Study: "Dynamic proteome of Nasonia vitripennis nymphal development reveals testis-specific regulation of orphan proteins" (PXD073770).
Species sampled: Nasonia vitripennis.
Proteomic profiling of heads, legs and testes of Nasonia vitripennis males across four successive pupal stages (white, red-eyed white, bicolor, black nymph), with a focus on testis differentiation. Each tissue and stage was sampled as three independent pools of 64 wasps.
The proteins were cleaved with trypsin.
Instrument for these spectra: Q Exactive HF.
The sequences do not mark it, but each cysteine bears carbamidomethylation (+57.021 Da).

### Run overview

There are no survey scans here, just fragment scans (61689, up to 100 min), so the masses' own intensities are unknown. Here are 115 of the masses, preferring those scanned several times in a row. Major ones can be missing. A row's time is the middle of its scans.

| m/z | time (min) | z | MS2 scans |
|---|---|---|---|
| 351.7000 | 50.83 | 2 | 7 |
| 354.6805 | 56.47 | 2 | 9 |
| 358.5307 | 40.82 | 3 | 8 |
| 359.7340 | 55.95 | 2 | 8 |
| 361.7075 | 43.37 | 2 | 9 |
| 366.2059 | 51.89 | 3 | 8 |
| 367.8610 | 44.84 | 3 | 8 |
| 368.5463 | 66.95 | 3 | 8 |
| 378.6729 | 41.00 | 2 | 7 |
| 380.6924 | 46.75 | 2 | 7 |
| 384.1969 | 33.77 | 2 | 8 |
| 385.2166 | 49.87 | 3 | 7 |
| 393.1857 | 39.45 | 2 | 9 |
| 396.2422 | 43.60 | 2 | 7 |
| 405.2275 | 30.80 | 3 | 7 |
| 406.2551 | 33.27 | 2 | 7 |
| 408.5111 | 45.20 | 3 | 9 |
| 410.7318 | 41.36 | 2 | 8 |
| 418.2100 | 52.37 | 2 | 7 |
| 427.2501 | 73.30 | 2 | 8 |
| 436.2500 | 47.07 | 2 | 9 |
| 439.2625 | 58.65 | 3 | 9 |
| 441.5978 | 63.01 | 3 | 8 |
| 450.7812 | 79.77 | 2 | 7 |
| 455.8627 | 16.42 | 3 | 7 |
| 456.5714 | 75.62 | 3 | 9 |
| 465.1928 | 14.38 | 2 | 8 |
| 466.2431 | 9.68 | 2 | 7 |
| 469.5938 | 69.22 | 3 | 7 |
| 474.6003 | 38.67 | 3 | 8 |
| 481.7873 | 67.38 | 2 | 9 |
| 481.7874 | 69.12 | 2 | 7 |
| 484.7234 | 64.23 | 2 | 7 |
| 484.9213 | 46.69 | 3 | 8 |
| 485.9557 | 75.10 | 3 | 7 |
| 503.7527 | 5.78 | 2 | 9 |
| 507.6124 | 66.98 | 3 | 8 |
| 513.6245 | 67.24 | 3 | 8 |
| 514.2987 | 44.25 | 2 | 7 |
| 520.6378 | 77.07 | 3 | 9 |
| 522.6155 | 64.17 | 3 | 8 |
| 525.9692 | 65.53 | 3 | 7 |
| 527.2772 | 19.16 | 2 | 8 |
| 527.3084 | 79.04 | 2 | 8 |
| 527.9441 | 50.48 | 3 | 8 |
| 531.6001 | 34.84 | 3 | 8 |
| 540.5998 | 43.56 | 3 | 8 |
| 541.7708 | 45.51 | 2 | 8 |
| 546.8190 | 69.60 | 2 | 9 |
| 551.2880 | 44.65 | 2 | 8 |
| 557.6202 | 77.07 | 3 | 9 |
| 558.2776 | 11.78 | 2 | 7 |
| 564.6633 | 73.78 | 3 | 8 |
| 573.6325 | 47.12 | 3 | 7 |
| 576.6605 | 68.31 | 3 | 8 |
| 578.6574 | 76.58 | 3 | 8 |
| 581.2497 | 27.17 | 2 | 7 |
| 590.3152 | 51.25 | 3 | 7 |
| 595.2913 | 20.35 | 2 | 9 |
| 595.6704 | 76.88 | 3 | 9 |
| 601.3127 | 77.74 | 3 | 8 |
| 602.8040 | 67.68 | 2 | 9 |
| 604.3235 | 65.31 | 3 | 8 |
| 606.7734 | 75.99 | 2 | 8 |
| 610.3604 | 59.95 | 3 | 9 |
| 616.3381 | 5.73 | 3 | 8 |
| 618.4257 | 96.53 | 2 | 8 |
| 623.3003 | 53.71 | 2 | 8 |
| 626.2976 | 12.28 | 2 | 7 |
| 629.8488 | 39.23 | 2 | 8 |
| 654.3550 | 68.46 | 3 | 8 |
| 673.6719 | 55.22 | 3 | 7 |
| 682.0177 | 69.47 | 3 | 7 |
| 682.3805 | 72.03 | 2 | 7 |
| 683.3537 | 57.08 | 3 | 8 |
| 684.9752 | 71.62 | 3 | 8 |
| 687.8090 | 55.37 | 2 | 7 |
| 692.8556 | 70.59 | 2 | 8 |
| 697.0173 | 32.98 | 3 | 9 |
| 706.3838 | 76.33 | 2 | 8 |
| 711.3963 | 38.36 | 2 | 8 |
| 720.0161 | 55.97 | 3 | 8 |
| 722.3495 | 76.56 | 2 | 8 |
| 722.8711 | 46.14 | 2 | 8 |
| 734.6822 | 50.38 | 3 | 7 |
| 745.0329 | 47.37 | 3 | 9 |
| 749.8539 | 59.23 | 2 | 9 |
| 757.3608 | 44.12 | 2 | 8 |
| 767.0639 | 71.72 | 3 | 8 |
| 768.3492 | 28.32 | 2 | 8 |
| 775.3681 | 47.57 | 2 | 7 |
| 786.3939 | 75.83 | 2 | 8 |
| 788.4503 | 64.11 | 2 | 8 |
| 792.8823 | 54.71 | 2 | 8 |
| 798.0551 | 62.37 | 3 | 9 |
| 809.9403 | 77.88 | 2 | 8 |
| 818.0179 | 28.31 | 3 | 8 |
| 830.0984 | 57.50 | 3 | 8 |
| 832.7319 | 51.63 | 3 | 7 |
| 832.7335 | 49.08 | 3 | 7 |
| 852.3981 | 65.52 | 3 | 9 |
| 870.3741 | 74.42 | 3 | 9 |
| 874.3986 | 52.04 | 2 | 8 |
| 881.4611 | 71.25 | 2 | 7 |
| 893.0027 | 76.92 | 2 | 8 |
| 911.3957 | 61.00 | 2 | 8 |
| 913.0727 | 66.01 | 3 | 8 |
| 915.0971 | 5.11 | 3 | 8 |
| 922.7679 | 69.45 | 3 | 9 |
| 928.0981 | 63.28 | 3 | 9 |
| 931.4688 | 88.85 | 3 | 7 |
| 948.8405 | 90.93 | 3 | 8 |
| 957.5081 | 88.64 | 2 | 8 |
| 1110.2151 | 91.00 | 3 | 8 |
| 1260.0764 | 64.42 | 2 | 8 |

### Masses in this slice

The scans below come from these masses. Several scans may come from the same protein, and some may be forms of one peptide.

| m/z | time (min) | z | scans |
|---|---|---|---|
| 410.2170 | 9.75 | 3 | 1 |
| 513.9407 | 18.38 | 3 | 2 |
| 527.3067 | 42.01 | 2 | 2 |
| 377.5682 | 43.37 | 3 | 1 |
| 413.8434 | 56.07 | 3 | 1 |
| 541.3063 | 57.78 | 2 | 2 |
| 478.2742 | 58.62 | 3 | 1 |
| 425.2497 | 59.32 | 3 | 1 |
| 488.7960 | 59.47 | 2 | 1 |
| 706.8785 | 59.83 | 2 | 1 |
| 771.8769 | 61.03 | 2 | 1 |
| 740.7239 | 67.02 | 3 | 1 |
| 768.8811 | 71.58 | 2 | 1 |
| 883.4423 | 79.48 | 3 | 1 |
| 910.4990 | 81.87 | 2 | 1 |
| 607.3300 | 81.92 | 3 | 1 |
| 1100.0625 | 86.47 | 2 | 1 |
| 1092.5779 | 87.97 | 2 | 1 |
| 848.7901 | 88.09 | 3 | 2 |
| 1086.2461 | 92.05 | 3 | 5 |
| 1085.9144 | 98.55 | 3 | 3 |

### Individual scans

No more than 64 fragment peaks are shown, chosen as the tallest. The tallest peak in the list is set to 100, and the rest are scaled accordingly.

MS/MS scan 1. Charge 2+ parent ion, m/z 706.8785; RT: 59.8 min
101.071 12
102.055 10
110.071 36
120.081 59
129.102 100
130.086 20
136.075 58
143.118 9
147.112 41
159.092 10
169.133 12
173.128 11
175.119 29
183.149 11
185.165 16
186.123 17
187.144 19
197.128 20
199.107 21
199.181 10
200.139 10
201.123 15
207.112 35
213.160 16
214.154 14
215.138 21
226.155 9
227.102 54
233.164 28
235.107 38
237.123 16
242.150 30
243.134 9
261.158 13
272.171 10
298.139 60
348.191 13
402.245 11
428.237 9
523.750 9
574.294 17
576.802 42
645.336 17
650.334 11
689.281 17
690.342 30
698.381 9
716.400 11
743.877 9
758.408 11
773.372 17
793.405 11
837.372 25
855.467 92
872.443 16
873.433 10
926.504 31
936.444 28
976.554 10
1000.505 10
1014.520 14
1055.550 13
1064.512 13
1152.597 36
Peptide candidates:
  IFPEAPIAGDQVR - confident
What each peak is: y1 at 175.119 | y3 at 402.245 | y5 at 574.294 | y6 at 645.336 | y7 at 758.408 | y8 at 855.467 | y8²⁺ at 428.237 | y9 at 926.504 | y10 at 1055.550 | y11 at 1152.597 | y11²⁺ at 576.802 | y12²⁺ at 650.334 | b2 at 261.158 | a2 at 233.164 | IAG internal at 242.150 | PEA internal at 298.139 | Q immonium at 101.071 | E immonium at 102.055 | F immonium at 120.081
Probably co-isolated: SFLQVM(+15.99)GSLEER, 2+, precursor 706.35. Ions: b2 at 235.107 | b3 at 348.191 | y6 at 690.342 | y7 at 837.372 | y8 at 936.444

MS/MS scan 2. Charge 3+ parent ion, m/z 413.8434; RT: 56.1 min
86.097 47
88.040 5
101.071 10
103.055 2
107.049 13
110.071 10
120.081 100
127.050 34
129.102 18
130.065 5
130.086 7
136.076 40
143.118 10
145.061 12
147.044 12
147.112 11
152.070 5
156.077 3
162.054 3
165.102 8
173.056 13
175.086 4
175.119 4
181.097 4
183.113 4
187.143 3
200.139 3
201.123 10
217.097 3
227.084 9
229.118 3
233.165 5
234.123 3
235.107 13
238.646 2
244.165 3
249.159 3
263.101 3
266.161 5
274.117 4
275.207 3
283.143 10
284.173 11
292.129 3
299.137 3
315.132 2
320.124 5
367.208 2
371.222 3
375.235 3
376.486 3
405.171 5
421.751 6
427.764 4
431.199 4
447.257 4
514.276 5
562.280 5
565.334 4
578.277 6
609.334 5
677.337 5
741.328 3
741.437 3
Peptide candidates: unidentified

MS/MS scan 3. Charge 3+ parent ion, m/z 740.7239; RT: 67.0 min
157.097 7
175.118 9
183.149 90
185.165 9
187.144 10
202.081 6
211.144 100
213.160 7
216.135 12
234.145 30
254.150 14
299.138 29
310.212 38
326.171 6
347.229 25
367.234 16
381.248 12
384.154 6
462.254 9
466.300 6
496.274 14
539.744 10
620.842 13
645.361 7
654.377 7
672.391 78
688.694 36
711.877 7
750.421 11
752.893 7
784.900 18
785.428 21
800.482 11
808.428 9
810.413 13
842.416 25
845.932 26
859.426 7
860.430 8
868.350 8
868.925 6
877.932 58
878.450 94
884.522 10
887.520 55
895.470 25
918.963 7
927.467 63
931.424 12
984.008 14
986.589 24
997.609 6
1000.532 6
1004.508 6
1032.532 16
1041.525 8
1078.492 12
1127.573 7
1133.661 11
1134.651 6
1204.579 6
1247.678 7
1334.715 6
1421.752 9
Peptide candidates:
  GVPLVADM(+15.99)SSNFVSKPLDISK - confident
What each peak is: y2 at 234.145 | y3 at 347.229 | y4 at 462.254 | y6 at 672.391 | y7 at 800.482 | y8 at 887.520 | y9 at 986.589 | y10 at 1133.661 | y12 at 1334.715 | y13 at 1421.752 | y14²⁺ at 784.900 | y15²⁺ at 842.416 | y16²⁺ at 877.932 | y17²⁺ at 927.467 | y18²⁺ at 984.008 | y19²⁺ at 1032.532 | y19³⁺ at 688.694 | b2 at 157.097 | b3 at 254.150 | b4 at 367.234 | b5 at 466.300 | y2-H2O at 216.135 | y6-H2O at 654.377 | y15-CH4SO²⁺ at 810.413 | y16-CH4SO²⁺ at 845.932 | y16-H2O²⁺ at 868.925 | y17-CH4SO²⁺ at 895.470 | y17-NH3²⁺ at 918.963 | y19-CH4SO²⁺ at 1000.532 | PL-CO internal at 183.149 | LV-CO internal at 185.165 | SN internal at 202.081 | PL internal at 211.144 | LV internal at 213.160 | VPL internal at 310.212 | PLD internal at 326.171 | PLVA internal at 381.248 | PLVAD internal at 496.274

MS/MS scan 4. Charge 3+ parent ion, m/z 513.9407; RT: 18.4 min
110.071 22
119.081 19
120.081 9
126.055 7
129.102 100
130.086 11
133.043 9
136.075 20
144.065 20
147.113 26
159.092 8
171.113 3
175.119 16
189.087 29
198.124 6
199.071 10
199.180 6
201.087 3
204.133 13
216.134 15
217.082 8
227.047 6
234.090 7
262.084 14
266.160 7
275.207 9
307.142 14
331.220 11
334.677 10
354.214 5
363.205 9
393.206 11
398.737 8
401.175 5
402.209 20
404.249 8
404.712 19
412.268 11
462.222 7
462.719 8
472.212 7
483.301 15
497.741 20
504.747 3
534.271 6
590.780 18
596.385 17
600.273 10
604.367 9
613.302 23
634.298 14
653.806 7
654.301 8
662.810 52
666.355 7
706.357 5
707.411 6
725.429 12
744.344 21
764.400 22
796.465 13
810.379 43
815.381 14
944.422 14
Peptide candidates:
  NGRVEGMAELAHKK - confident
What each peak is: y1 at 147.113 | y2 at 275.207 | y3 at 412.268 | y4 at 483.301 | y5 at 596.385 | y6 at 725.429 | y7 at 796.465 | y7²⁺ at 398.737 | b6 at 613.302 | b7 at 744.344 | b8 at 815.381 | b9 at 944.422 | y1-H2O at 129.102 | y1-NH3 at 130.086 | y3-NH3²⁺ at 198.124 | y6-H2O at 707.411 | y6-H2O²⁺ at 354.214 | H immonium at 110.071

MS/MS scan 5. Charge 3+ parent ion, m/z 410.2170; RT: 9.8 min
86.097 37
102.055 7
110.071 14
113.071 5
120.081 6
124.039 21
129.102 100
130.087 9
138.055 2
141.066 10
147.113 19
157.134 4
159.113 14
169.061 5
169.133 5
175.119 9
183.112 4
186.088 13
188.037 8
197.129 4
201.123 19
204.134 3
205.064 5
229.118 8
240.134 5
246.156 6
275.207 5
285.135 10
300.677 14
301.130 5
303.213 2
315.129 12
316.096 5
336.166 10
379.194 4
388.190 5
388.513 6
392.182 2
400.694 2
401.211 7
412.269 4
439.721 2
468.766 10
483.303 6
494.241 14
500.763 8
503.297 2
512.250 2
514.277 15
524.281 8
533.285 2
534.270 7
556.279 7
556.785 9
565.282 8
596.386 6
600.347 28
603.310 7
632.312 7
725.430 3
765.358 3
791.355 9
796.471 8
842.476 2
Against scan 4, this peptide measures about 311.17 Da lighter. Shared peaks include scan 4's y1, y2, y3, y4, y5, y6 and y7.
Peptide candidates:
  VEGM(+15.99)AELAHKK - confident
What each peak is: y1 at 147.113 | y2 at 275.207 | y3 at 412.269 | y4 at 483.303 | y5 at 596.386 | y6 at 725.430 | y7 at 796.471 | y9²⁺ at 500.763 | y10²⁺ at 565.282 | b2 at 229.118 | y1-H2O at 129.102 | y1-NH3 at 130.087 | y9-CH4SO²⁺ at 468.766 | y10-CH4SO²⁺ at 533.285 | y10-H2O²⁺ at 556.279 | a2 at 201.123 | L/I immonium at 86.097 | E immonium at 102.055 | H immonium at 110.071 | y10-H2O²⁺ M+1 at 556.785

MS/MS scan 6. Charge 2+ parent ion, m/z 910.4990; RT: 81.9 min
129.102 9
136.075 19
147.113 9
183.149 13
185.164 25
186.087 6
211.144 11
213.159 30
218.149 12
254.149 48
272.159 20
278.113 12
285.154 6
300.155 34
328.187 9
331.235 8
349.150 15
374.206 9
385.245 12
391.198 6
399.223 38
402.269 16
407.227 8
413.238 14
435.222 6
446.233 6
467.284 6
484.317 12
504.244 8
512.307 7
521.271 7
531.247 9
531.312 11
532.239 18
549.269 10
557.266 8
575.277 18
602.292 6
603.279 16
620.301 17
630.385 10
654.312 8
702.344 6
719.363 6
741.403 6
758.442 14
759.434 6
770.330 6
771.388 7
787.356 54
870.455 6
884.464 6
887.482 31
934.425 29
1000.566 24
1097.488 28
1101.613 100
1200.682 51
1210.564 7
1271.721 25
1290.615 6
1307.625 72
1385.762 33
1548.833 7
Peptide candidates:
  ASLYNAVTLEQVEALAK - fairly confident
What each peak is: y1 at 147.113 | y2 at 218.149 | y3 at 331.235 | y4 at 402.269 | y5 at 531.312 | y6 at 630.385 | y7 at 758.442 | y8 at 887.482 | y9 at 1000.566 | y10 at 1101.613 | y11 at 1200.682 | y12 at 1271.721 | y13 at 1385.762 | y14 at 1548.833 | b3 at 272.159 | b4 at 435.222 | b5 at 549.269 | b6 at 620.301 | b7 at 719.363 | y1-H2O at 129.102 | y4-NH3 at 385.245 | y7-NH3 at 741.403 | y8-NH3 at 870.455 | b3-H2O at 254.149 | b5-H2O at 531.247 | b5-NH3 at 532.239 | b6-H2O at 602.292 | b6-NH3 at 603.279 | b7-NH3 at 702.344 | a4 at 407.227 | a5 at 521.271 | NA internal at 186.087 | YN internal at 278.113 | NAV internal at 285.154 | VEA internal at 300.155 | YNA internal at 349.150 | LYN internal at 391.198 | VEAL internal at 413.238 | Y immonium at 136.075
Probably co-isolated: VLADLPIYFPDENGQK, 2+, precursor 909.97. Ions: b2 at 213.159 | b4 at 399.223 | y4 at 446.233 | b5 at 512.307 | y5 at 575.277 | y7 at 787.356 | y8 at 934.425 | y9 at 1097.488 | y10 at 1210.564 | y11 at 1307.625

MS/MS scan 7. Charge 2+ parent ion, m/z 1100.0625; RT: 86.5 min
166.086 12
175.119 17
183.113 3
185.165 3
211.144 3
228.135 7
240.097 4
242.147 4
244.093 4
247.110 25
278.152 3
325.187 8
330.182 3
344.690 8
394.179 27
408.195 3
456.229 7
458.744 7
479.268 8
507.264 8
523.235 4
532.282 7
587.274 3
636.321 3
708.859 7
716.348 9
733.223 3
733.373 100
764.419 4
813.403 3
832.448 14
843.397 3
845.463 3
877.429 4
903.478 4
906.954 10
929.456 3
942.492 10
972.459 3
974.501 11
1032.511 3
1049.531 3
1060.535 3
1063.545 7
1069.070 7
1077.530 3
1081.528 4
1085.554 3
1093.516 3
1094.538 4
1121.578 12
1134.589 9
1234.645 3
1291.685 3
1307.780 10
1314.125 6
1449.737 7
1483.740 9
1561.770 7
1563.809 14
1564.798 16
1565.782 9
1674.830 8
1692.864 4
Peptide candidates:
  VM(+15.99)FLQGGGTGLFAAVPLNMMK with an M+1 precursor - confident
What each peak is: y2 at 278.152 | y4 at 523.235 | y5 at 636.321 | y6 at 733.373 | y7 at 832.448 | y8 at 903.478 | y9 at 974.501 | y10 at 1121.578 | y11 at 1234.645 | y12 at 1291.685 | y14 at 1449.737 | y16 at 1563.809 | b2 at 247.110 | b3 at 394.179 | b4 at 507.264 | b11 at 1077.530 | y6-NH3 at 716.348 | y17-NH3 at 1674.830 | b2-CH4SO at 183.113 | b3-CH4SO at 330.182 | a4 at 479.268 | PL internal at 211.144 | LN internal at 228.135 | LQ internal at 242.147 | PLN internal at 325.187 | M(+15.99)FL internal at 408.195 | PLNM internal at 456.229

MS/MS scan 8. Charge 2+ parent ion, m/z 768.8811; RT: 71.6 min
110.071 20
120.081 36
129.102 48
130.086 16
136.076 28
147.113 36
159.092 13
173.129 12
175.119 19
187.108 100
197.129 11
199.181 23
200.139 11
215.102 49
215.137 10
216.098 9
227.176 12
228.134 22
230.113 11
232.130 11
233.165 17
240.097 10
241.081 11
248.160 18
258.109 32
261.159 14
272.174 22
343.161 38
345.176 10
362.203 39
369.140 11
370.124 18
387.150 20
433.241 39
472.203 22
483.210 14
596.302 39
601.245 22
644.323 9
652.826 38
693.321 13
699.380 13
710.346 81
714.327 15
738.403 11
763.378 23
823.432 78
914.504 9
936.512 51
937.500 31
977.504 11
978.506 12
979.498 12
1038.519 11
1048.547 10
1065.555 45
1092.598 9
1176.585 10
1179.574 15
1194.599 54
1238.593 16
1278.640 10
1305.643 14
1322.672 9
Peptide candidates:
  DVQEELLNYANTK - confident
What each peak is: y1 at 147.113 | y2 at 248.160 | y3 at 362.203 | y4 at 433.241 | y5 at 596.302 | y6 at 710.346 | y7 at 823.432 | y8 at 936.512 | y9 at 1065.555 | y10 at 1194.599 | b2 at 215.102 | b3 at 343.161 | b4 at 472.203 | b5 at 601.245 | b6 at 714.327 | y1-H2O at 129.102 | y1-NH3 at 130.086 | y3-NH3 at 345.176 | y6-NH3 at 693.321 | y10-H2O at 1176.585 | y11-H2O²⁺ at 652.826 | a2 at 187.108 | LL-CO internal at 199.181 | VQ-CO internal at 200.139 | NT internal at 216.098 | LL internal at 227.176 | VQ internal at 228.134 | QE-CO internal at 230.113 | QE-H2O internal at 240.097 | QE internal at 258.109 | QEE-H2O internal at 369.140 | QEE internal at 387.150 | Y immonium at 136.076

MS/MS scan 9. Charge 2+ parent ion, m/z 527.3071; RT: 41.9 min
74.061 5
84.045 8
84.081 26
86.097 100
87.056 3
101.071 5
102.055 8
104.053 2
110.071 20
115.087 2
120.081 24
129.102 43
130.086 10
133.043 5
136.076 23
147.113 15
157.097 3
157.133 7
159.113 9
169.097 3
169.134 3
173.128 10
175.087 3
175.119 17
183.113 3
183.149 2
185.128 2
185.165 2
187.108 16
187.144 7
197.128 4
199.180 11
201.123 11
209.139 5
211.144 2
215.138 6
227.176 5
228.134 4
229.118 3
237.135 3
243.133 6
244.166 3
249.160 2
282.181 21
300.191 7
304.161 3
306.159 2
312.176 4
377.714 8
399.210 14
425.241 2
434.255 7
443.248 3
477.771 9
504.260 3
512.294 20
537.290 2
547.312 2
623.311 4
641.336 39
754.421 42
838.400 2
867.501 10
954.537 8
Peptide candidates:
  VSILEISHR - confident
What each peak is: y1 at 175.119 | y2 at 312.176 | y3 at 399.210 | y4 at 512.294 | y5 at 641.336 | y6 at 754.421 | y6²⁺ at 377.714 | y7 at 867.501 | y7²⁺ at 434.255 | y8 at 954.537 | y8²⁺ at 477.771 | b2 at 187.108 | b3 at 300.191 | b2-H2O at 169.097 | b3-H2O at 282.181 | a2 at 159.113 | SI-CO internal at 173.128 | SI-H2O internal at 183.113 | IL-CO internal at 199.180 | SI internal at 201.123 | LE-CO internal at 215.138 | IL internal at 227.176 | LE internal at 243.133 | SILE internal at 443.248 | E-H2O immonium at 84.045 | L/I immonium at 86.097 | E immonium at 102.055 | H immonium at 110.071

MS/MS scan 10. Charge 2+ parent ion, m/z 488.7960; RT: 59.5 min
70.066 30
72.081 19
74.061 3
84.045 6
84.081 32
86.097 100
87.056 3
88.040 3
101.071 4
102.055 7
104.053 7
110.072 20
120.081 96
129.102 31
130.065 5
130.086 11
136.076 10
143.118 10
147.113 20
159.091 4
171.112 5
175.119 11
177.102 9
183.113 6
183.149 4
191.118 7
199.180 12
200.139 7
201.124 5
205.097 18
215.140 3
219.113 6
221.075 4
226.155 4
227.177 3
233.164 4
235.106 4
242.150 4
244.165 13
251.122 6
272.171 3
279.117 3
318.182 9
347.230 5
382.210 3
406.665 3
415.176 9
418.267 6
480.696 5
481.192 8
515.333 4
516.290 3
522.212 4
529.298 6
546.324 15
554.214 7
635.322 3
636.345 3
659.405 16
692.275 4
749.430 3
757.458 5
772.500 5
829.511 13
Peptide candidates:
  FGLIQASIK - confident
What each peak is: y1 at 147.113 | y3 at 347.230 | y4 at 418.267 | y5 at 546.324 | y6 at 659.405 | y7 at 772.500 | y8 at 829.511 | b2 at 205.097 | b3 at 318.182 | y1-H2O at 129.102 | y1-NH3 at 130.086 | y4-NH3²⁺ at 201.124 | y5-NH3 at 529.298 | a2 at 177.102 | GL-CO internal at 143.118 | GL internal at 171.112 | LI-CO internal at 199.180 | LI internal at 227.177 | IQ internal at 242.150 | Q-NH3 immonium at 84.045 | K-NH3 immonium at 84.081 | L/I immonium at 86.097 | Q immonium at 101.071 | F immonium at 120.081

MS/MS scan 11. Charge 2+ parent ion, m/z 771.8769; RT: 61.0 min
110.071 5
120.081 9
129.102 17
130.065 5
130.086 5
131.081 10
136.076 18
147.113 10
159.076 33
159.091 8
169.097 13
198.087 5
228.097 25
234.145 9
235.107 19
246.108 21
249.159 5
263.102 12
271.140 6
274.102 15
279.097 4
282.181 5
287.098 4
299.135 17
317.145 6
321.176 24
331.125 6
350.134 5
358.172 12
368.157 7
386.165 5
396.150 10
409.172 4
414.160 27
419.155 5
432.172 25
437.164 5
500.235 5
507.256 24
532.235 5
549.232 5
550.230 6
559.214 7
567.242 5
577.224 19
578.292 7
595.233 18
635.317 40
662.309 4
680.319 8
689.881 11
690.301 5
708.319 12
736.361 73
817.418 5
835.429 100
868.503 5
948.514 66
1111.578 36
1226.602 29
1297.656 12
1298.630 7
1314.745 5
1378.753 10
Peptide candidates:
  TGSADYIVTGAWSSK - confident
What each peak is: y1 at 147.113 | y2 at 234.145 | y3 at 321.176 | y4 at 507.256 | y5 at 578.292 | y6 at 635.317 | y7 at 736.361 | y8 at 835.429 | y9 at 948.514 | y10 at 1111.578 | y11 at 1226.602 | b2 at 159.076 | b3 at 246.108 | b4 at 317.145 | b5 at 432.172 | b6 at 595.233 | b7 at 708.319 | y1-H2O at 129.102 | y1-NH3 at 130.086 | y8-H2O at 817.418 | b3-H2O at 228.097 | b4-H2O at 299.135 | b5-H2O at 414.160 | b6-H2O at 577.224 | a2 at 131.081 | a6 at 567.242 | SAD internal at 274.102 | DY internal at 279.097 | GSAD internal at 331.125 | ADY internal at 350.134 | SADY internal at 437.164 | Y immonium at 136.076 | W immonium at 159.091

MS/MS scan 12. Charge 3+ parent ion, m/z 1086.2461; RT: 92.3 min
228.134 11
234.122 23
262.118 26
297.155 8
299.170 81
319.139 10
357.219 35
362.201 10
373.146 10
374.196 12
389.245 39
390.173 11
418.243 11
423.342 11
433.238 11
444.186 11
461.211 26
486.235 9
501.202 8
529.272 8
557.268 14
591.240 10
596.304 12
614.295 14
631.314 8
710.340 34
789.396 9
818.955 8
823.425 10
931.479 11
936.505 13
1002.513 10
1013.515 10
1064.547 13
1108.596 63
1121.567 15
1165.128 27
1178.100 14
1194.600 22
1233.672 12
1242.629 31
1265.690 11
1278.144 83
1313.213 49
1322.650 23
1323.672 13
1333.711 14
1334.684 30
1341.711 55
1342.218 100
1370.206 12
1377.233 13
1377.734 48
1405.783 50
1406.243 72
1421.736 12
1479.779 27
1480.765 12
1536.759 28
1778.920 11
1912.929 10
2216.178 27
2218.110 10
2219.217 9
Peptide candidates:
  AINFGAGPAQLPLEVLKDVQEELLNYANTK with an M+1 precursor - leaning
  AINFGAGPAQ(+0.98)LPLEVLKDVQEELLNYANTK - doubtful
Deamidation and a 13C precursor both add about 1 Da.
What each peak is (top candidate): y3 at 362.201 | y4 at 433.238 | y5 at 596.304 | y6 at 710.340 | y7 at 823.425 | y8 at 936.505 | y10 at 1194.600 | y11 at 1322.650 | y12 at 1421.736 | y13 at 1536.759 | y19 at 2216.178 | y19²⁺ at 1108.596 | y20²⁺ at 1165.128 | y23²⁺ at 1313.213 | y24²⁺ at 1341.711 | y25²⁺ at 1377.233 | b3 at 299.170 | b7 at 631.314 | b5-NH3 at 486.235 | b6-NH3 at 557.268 | b7-NH3 at 614.295 | b13-NH3 at 1233.672 | PAQ internal at 297.155 | NFG internal at 319.139 | NFGA internal at 390.173 | y24²⁺ M+1 at 1342.218 | y25²⁺ M+1 at 1377.734

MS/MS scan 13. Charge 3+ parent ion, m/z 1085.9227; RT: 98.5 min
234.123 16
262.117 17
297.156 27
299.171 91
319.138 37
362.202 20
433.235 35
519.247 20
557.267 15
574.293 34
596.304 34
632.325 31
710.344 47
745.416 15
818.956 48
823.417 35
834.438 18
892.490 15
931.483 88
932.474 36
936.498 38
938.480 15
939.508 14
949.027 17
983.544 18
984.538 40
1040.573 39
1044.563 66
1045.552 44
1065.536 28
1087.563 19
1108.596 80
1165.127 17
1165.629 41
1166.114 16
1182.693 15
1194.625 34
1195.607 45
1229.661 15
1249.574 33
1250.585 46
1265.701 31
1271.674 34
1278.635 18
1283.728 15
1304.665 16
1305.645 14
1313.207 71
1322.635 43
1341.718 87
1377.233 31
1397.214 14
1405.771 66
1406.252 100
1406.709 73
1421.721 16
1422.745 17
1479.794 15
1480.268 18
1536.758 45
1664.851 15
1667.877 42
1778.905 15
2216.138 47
Compared with scan 8, this peptide measures about 1719.00 Da heavier. Recurring here: scan 8's y3, y4, y5, y6, y7, y8 and y9.
Peptide candidates:
  AINFGAGPAQLPLEVLKDVQEELLNYANTK - fairly confident
What each peak is: y3 at 362.202 | y4 at 433.235 | y5 at 596.304 | y6 at 710.344 | y7 at 823.417 | y8 at 936.498 | y9 at 1065.536 | y11 at 1322.635 | y12 at 1421.721 | y13 at 1536.758 | y14 at 1664.851 | y19 at 2216.138 | y19²⁺ at 1108.596 | y20²⁺ at 1165.127 | y23²⁺ at 1313.207 | y24²⁺ at 1341.718 | y25²⁺ at 1377.233 | y26²⁺ at 1405.771 | b3 at 299.171 | b6 at 574.293 | b11 at 1040.573 | y11-H2O at 1304.665 | y11-NH3 at 1305.645 | y26-NH3²⁺ at 1397.214 | b6-NH3 at 557.267 | b21-NH3²⁺ at 1087.563 | NF-CO internal at 234.123 | NF internal at 262.117 | PAQ internal at 297.156 | NFG internal at 319.138 | y20²⁺ M+1 at 1165.629

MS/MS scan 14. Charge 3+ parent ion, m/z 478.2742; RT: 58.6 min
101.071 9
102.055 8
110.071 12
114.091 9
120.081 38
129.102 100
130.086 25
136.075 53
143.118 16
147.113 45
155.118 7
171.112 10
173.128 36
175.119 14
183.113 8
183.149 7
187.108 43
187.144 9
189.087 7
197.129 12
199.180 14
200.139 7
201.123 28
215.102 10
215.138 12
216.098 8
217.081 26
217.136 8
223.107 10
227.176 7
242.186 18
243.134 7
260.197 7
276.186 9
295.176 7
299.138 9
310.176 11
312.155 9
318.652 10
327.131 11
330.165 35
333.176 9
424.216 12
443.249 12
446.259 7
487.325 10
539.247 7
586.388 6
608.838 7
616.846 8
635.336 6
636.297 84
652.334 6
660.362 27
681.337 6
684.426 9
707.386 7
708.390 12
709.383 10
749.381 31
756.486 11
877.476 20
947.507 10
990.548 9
Peptide candidates:
  LSELLKIPDNYK - confident
What each peak is: y1 at 147.113 | y2 at 310.176 | y3 at 424.216 | y4 at 539.247 | y5 at 636.297 | y5²⁺ at 318.652 | y6 at 749.381 | y7 at 877.476 | y10²⁺ at 616.846 | y11²⁺ at 660.362 | b2 at 201.123 | b3 at 330.165 | b4 at 443.249 | b6 at 684.426 | y1-H2O at 129.102 | y1-NH3 at 130.086 | b2-H2O at 183.113 | b3-H2O at 312.155 | b11-NH3²⁺ at 635.336 | a2 at 173.128 | SE-CO internal at 189.087 | LL-CO internal at 199.180 | EL-CO internal at 215.138 | SE internal at 217.081 | LL internal at 227.176 | LK internal at 242.186 | EL internal at 243.134 | PDN internal at 327.131 | E immonium at 102.055 | Y immonium at 136.075

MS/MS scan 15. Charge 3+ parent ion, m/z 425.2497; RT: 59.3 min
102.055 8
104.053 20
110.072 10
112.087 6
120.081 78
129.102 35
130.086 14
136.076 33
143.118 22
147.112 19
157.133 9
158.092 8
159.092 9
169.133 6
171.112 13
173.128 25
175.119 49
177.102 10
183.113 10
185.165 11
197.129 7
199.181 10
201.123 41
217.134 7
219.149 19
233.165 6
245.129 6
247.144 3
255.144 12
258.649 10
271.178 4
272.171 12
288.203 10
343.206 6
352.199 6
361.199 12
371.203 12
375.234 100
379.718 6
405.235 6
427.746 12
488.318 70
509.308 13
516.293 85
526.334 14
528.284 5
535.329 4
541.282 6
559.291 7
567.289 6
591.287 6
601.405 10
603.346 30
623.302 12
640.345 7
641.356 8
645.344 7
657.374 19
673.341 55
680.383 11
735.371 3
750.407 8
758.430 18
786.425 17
Peptide candidates:
  GFRPTNLLSLR - confident
What each peak is: y1 at 175.119 | y2 at 288.203 | y3 at 375.234 | y4 at 488.318 | y5 at 601.405 | y9²⁺ at 535.329 | b3 at 361.199 | b6 at 673.341 | b7 at 786.425 | y1-NH3 at 158.092 | y2-NH3 at 271.178 | b5-H2O at 541.282 | a2 at 177.102 | a6 at 645.344 | a7 at 758.430 | R-NH3 immonium at 112.087 | F immonium at 120.081

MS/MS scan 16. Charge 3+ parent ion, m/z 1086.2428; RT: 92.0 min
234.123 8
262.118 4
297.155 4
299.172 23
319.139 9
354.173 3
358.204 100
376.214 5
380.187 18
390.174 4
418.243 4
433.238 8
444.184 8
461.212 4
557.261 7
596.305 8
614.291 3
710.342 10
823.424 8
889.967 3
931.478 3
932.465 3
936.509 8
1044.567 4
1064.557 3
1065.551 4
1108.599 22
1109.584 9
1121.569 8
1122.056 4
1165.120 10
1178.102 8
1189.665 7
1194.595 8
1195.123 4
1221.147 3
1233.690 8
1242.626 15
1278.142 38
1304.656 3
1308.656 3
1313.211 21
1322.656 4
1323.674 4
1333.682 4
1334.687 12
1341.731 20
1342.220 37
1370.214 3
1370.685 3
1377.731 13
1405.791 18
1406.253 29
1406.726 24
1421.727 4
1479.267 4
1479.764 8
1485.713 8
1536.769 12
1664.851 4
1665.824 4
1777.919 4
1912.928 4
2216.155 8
Peptide candidates:
  AINFGAGPAQ(+0.98)LPLEVLKDVQEELLNYANTK - tentative
  AINFGAGPAQLPLEVLKDVQEELLNYANTK with an M+1 precursor - doubtful
Deamidation and a 13C precursor both add about 1 Da.
What each peak is (top candidate): y4 at 433.238 | y5 at 596.305 | y6 at 710.342 | y7 at 823.424 | y8 at 936.509 | y9 at 1065.551 | y10 at 1194.595 | y11 at 1322.656 | y12 at 1421.727 | y13 at 1536.769 | y14 at 1664.851 | y15 at 1777.919 | y19 at 2216.155 | y19²⁺ at 1108.599 | y20²⁺ at 1165.120 | y24²⁺ at 1342.220 | y25²⁺ at 1377.731 | y26²⁺ at 1406.253 | b3 at 299.172 | b15 at 1479.764 | y11-H2O at 1304.656 | y21-NH3²⁺ at 1221.147 | y24-NH3²⁺ at 1333.682 | b7-NH3 at 614.291 | b12-NH3 at 1121.569 | AGPA internal at 297.155 | NFG internal at 319.139 | NFGA internal at 390.174

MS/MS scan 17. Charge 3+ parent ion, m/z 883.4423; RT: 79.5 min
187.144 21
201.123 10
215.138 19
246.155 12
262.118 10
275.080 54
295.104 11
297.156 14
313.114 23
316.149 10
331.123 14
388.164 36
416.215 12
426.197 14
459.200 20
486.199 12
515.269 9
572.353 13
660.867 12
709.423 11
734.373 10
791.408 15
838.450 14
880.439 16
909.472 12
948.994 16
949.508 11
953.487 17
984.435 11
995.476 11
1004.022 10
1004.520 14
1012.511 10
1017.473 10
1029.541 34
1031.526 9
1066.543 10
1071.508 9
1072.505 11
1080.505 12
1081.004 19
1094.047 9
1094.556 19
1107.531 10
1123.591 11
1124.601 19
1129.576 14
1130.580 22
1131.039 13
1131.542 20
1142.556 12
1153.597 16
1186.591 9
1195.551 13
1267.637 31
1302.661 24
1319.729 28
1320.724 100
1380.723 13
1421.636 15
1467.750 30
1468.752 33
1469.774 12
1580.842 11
Peptide candidates:
  NCLAYQSDLLSINSLDEHGNILR with an M+3 precursor - confident
What each peak is: y5 at 572.353 | y6 at 709.423 | y7 at 838.450 | y8 at 953.487 | y9 at 1066.543 | y10 at 1153.597 | y11 at 1267.637 | y12 at 1380.723 | y13 at 1467.750 | y13²⁺ at 734.373 | y14 at 1580.842 | y18²⁺ at 1012.511 | y19²⁺ at 1094.047 | y20²⁺ at 1129.576 | b2 at 275.080 | b3 at 388.164 | b4 at 459.200 | y18-NH3²⁺ at 1004.022 | QSD-H2O internal at 313.114 | SDL internal at 316.149 | QSD internal at 331.123 | y18-NH3²⁺ M+1 at 1004.520 | y19²⁺ M+1 at 1094.556 | y13 M+1 at 1468.752

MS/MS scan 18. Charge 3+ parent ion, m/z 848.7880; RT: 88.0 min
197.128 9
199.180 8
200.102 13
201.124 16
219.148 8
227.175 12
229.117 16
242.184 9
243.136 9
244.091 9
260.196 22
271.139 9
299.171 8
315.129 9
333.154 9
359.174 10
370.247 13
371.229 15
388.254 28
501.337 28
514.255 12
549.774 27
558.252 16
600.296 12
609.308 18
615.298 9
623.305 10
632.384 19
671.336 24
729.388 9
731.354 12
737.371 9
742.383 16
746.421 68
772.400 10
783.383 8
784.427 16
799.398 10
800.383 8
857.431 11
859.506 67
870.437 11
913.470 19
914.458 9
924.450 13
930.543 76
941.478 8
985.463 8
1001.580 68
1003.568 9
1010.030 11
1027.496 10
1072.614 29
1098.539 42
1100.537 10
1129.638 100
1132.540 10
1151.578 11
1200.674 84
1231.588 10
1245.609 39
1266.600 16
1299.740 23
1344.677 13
Peptide candidates:
  IKNDEALENAFVAGAAALNMLQLK - confident
What each peak is: y2 at 260.196 | y3 at 388.254 | y4 at 501.337 | y5 at 632.384 | y6 at 746.421 | y7 at 859.506 | y8 at 930.543 | y9 at 1001.580 | y10 at 1072.614 | y11 at 1129.638 | y12 at 1200.674 | y13 at 1299.740 | b2 at 242.184 | b5 at 600.296 | b6 at 671.336 | b8 at 913.470 | b9 at 1027.496 | b9²⁺ at 514.255 | b10 at 1098.539 | b10²⁺ at 549.774 | b11 at 1245.609 | b11²⁺ at 623.305 | b12 at 1344.677 | y3-NH3 at 371.229 | y6-NH3 at 729.388 | b16-NH3²⁺ at 799.398 | AGA internal at 200.102 | EN internal at 244.091 | AGAA internal at 271.139 | ALN internal at 299.171 | ENA internal at 315.129 | NAF internal at 333.154 | LNM internal at 359.174

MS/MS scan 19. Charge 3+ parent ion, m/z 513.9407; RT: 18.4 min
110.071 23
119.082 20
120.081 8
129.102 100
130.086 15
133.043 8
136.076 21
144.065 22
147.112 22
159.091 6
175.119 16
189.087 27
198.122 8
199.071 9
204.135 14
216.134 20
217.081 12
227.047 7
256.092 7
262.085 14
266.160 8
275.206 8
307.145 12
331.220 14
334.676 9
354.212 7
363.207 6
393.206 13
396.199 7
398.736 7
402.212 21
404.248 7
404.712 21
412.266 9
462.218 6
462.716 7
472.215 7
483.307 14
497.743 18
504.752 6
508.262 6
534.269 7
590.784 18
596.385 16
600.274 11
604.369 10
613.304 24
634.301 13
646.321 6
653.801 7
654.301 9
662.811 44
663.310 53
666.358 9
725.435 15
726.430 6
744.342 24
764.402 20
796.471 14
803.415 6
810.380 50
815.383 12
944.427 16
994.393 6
The same precursor as scan 4 and at about the same time. Recurring here: scan 4's y1, y2, y3, y4, y5, y6, y7 and y7²⁺.
Peptide candidates:
  NGRVEGMAELAHKK - confident
What each peak is: y1 at 147.112 | y2 at 275.206 | y3 at 412.266 | y4 at 483.307 | y5 at 596.385 | y6 at 725.435 | y7 at 796.471 | y7²⁺ at 398.736 | b6 at 613.304 | b7 at 744.342 | b8 at 815.383 | b9 at 944.427 | y1-H2O at 129.102 | y1-NH3 at 130.086 | y3-NH3²⁺ at 198.122 | y6-H2O²⁺ at 354.212 | parent-NH3³⁺ at 508.262 | H immonium at 110.071

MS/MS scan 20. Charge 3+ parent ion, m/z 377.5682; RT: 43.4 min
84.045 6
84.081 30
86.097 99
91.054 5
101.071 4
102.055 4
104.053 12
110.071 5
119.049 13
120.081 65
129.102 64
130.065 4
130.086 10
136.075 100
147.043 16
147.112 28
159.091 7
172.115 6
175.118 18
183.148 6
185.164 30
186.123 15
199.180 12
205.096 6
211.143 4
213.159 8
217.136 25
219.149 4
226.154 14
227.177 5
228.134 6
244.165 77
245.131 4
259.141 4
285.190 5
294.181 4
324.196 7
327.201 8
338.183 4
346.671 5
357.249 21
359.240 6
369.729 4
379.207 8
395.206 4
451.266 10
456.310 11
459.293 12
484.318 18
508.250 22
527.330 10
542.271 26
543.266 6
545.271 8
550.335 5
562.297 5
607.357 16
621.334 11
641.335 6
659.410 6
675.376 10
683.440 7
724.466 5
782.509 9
Peptide candidates:
  YGKVNLVLPK - confident
What each peak is: y1 at 147.112 | y2 at 244.165 | y3 at 357.249 | y6 at 683.440 | y7 at 782.509 | y9²⁺ at 484.318 | b5 at 562.297 | b6 at 675.376 | y1-H2O at 129.102 | y1-NH3 at 130.086 | y2-H2O at 226.154 | b5-NH3 at 545.271 | LP-CO internal at 183.148 | LV-CO internal at 185.164 | GK internal at 186.123 | LP internal at 211.143 | LV internal at 213.159 | NL internal at 228.134 | GKV internal at 285.190 | VNL internal at 327.201 | K-NH3 immonium at 84.081 | L/I immonium at 86.097 | Y immonium at 136.075

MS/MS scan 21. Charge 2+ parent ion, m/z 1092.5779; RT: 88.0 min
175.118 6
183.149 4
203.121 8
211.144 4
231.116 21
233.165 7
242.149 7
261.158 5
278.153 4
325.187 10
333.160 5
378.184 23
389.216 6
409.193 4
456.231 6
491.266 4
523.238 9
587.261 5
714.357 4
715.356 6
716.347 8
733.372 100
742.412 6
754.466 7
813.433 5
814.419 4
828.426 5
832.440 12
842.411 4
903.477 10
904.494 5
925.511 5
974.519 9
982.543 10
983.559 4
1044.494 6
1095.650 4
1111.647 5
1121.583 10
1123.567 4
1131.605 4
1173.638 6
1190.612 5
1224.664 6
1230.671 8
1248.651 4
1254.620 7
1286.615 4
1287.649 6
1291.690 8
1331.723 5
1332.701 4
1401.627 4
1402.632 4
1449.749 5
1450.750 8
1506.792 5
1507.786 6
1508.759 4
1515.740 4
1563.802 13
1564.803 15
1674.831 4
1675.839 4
Peptide candidates:
  VMFLQGGGTGLFAAVPLNMMK with an M+2 precursor - fairly confident
What each peak is: y2 at 278.153 | y3 at 409.193 | y4 at 523.238 | y7 at 832.440 | y8 at 903.477 | y9 at 974.519 | y10 at 1121.583 | y12 at 1291.690 | y15 at 1506.792 | y16 at 1563.802 | b2 at 231.116 | b3 at 378.184 | b4 at 491.266 | b7 at 733.372 | b15 at 1449.749 | y17-NH3 at 1674.831 | b7-H2O at 715.356 | b7-NH3 at 716.347 | b12-H2O at 1190.612 | a2 at 203.121 | PL-CO internal at 183.149 | PL internal at 211.144 | FL-CO internal at 233.165 | LQ internal at 242.149 | FL internal at 261.158 | PLN internal at 325.187 | FLQ internal at 389.216 | b15 M+1 at 1450.750 | y15 M+1 at 1507.786 | y16 M+1 at 1564.803 | y17-NH3 M+1 at 1675.839

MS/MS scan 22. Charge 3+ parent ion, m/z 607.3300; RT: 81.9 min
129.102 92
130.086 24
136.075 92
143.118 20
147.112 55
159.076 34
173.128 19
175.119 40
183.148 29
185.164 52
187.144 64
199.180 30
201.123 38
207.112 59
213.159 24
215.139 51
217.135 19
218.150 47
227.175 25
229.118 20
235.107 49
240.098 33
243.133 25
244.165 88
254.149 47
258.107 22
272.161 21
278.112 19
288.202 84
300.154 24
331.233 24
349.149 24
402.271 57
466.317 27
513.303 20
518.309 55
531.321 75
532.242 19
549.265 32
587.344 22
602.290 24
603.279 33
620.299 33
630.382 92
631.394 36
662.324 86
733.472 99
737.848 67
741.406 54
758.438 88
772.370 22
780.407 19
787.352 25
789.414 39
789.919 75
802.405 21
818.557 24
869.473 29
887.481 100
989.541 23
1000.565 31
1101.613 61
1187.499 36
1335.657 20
The same neutral mass as scan 6, at another charge and at about the same time. Shared peaks include scan 6's y2, y3, y4, y6, y7, y8, y9 and y10.
Peptide candidates:
  ASLYNAVTLEQVEALAK - confident
What each peak is: y1 at 147.112 | y2 at 218.150 | y3 at 331.233 | y4 at 402.271 | y6 at 630.382 | y7 at 758.438 | y8 at 887.481 | y9 at 1000.565 | y10 at 1101.613 | b2 at 159.076 | b3 at 272.161 | b5 at 549.265 | b6 at 620.299 | y1-H2O at 129.102 | y1-NH3 at 130.086 | y2-NH3 at 201.123 | y5-H2O at 513.303 | y7-NH3 at 741.406 | y8-H2O at 869.473 | b3-H2O at 254.149 | b5-NH3 at 532.242 | b6-H2O at 602.290 | b6-NH3 at 603.279 | b8-H2O at 802.405 | a3 at 244.165 | TL-CO internal at 187.144 | TL internal at 215.139 | VE internal at 229.118 | EQ-H2O internal at 240.098 | LE internal at 243.133 | EQ internal at 258.107 | YN internal at 278.112 | VEA internal at 300.154 | YNA internal at 349.149 | Y immonium at 136.075

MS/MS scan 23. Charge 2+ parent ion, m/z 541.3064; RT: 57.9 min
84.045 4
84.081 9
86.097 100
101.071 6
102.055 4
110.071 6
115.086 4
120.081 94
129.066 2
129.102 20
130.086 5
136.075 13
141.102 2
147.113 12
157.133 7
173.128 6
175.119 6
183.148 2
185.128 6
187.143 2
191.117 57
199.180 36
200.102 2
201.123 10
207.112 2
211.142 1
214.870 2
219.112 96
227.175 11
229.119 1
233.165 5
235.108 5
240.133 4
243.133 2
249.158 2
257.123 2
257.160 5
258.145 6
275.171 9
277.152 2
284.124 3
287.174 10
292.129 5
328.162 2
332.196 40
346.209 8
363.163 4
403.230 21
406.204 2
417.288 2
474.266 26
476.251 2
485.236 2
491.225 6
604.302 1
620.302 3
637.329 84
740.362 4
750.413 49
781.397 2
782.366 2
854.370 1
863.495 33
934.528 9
Peptide candidates:
  FALIYAGAQK - confident
What each peak is: y1 at 147.113 | y2 at 275.171 | y3 at 346.209 | y4 at 403.230 | y5 at 474.266 | y6 at 637.329 | y7 at 750.413 | y8 at 863.495 | y9 at 934.528 | b2 at 219.112 | b3 at 332.196 | y1-H2O at 129.102 | y1-NH3 at 130.086 | y2-H2O at 257.160 | y2-NH3 at 258.145 | y6-NH3 at 620.302 | a2 at 191.117 | AG internal at 129.066 | AL-CO internal at 157.133 | AL internal at 185.128 | LI-CO internal at 199.180 | AQ internal at 200.102 | YA-CO internal at 207.112 | LI internal at 227.175 | YA internal at 235.108 | IY-CO internal at 249.158 | GAQ internal at 257.123 | IY internal at 277.152 | YAG internal at 292.129 | AGAQ internal at 328.162 | YAGA internal at 363.163 | Q-NH3 immonium at 84.045 | K-NH3 immonium at 84.081 | L/I immonium at 86.097 | Q immonium at 101.071 | F immonium at 120.081 | Y immonium at 136.075

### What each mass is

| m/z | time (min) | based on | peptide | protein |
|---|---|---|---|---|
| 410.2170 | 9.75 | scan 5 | VEGM(+15.99)AELAHKK | phosphoserine transaminase (A0A7M7LLB6) |
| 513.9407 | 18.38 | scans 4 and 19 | NGRVEGMAELAHKK | phosphoserine transaminase (A0A7M7LLB6) |
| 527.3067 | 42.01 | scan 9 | VSILEISHR | phosphoserine transaminase (A0A7M7LLB6) |
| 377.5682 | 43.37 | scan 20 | YGKVNLVLPK | phosphoserine transaminase (A0A7M7LLB6) |
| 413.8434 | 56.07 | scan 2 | unlabelled | - |
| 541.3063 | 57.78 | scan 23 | FALIYAGAQK | phosphoserine transaminase (A0A7M7LLB6) |
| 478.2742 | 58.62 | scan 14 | LSELLKIPDNYK | phosphoserine transaminase (A0A7M7LLB6) |
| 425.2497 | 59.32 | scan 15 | GFRPTNLLSLR | Sugar phosphate phosphatase (A0A7M7G664) |
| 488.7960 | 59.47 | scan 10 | FGLIQASIK | Sugar phosphate phosphatase (A0A7M7G664) |
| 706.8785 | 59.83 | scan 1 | IFPEAPIAGDQVR | Contactin (A0A7M7Q6K3) |
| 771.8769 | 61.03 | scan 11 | TGSADYIVTGAWSSK | phosphoserine transaminase (A0A7M7LLB6) |
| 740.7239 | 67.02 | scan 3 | GVPLVADM(+15.99)SSNFVSKPLDISK | phosphoserine transaminase (A0A7M7LLB6) |
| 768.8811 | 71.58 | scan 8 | DVQEELLNYANTK | phosphoserine transaminase (A0A7M7LLB6) |
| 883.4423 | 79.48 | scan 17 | NCLAYQSDLLSINSLDEHGNILR with an M+3 precursor | Contactin (A0A7M7Q6K3) |
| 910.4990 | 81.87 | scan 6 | ASLYNAVTLEQVEALAK | phosphoserine transaminase (A0A7M7LLB6) |
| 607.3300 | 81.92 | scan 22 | ASLYNAVTLEQVEALAK | phosphoserine transaminase (A0A7M7LLB6) |
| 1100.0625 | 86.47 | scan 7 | VM(+15.99)FLQGGGTGLFAAVPLNMMK with an M+1 precursor | phosphoserine transaminase (A0A7M7LLB6) |
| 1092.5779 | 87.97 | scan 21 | VMFLQGGGTGLFAAVPLNMMK with an M+2 precursor | phosphoserine transaminase (A0A7M7LLB6) |
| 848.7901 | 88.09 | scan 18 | IKNDEALENAFVAGAAALNMLQLK | phosphoserine transaminase (A0A7M7LLB6) |
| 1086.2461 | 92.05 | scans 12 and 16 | AINFGAGPAQLPLEVLKDVQEELLNYANTK with an M+1 precursor (uncertain) | phosphoserine transaminase (A0A7M7LLB6) |
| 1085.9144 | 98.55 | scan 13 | AINFGAGPAQLPLEVLKDVQEELLNYANTK | phosphoserine transaminase (A0A7M7LLB6) |

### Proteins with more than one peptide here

- Scans 1 and 17: 2 peptides of Contactin (A0A7M7Q6K3). These scans cover residues 58-80 and 408-420 of its 1223 residues.
- Scans 3, 4, 5, 6, 7, 8, 9, 11, 12, 13, 14, 18, 19, 20, 21, 22 and 23: 13 peptides of phosphoserine transaminase (100116064, A0A7M7LLB6). These scans cover residues 9-47, 62-109, 117-126, 169-199, 260-273, 306-329 and 339-355 of its 366 residues. Scan 16 may belong here too.
- Scans 10 and 15: 2 peptides of Sugar phosphate phosphatase (100121092, A0A7M7G664). These scans cover residues 407-417 and 448-456 of its 456 residues.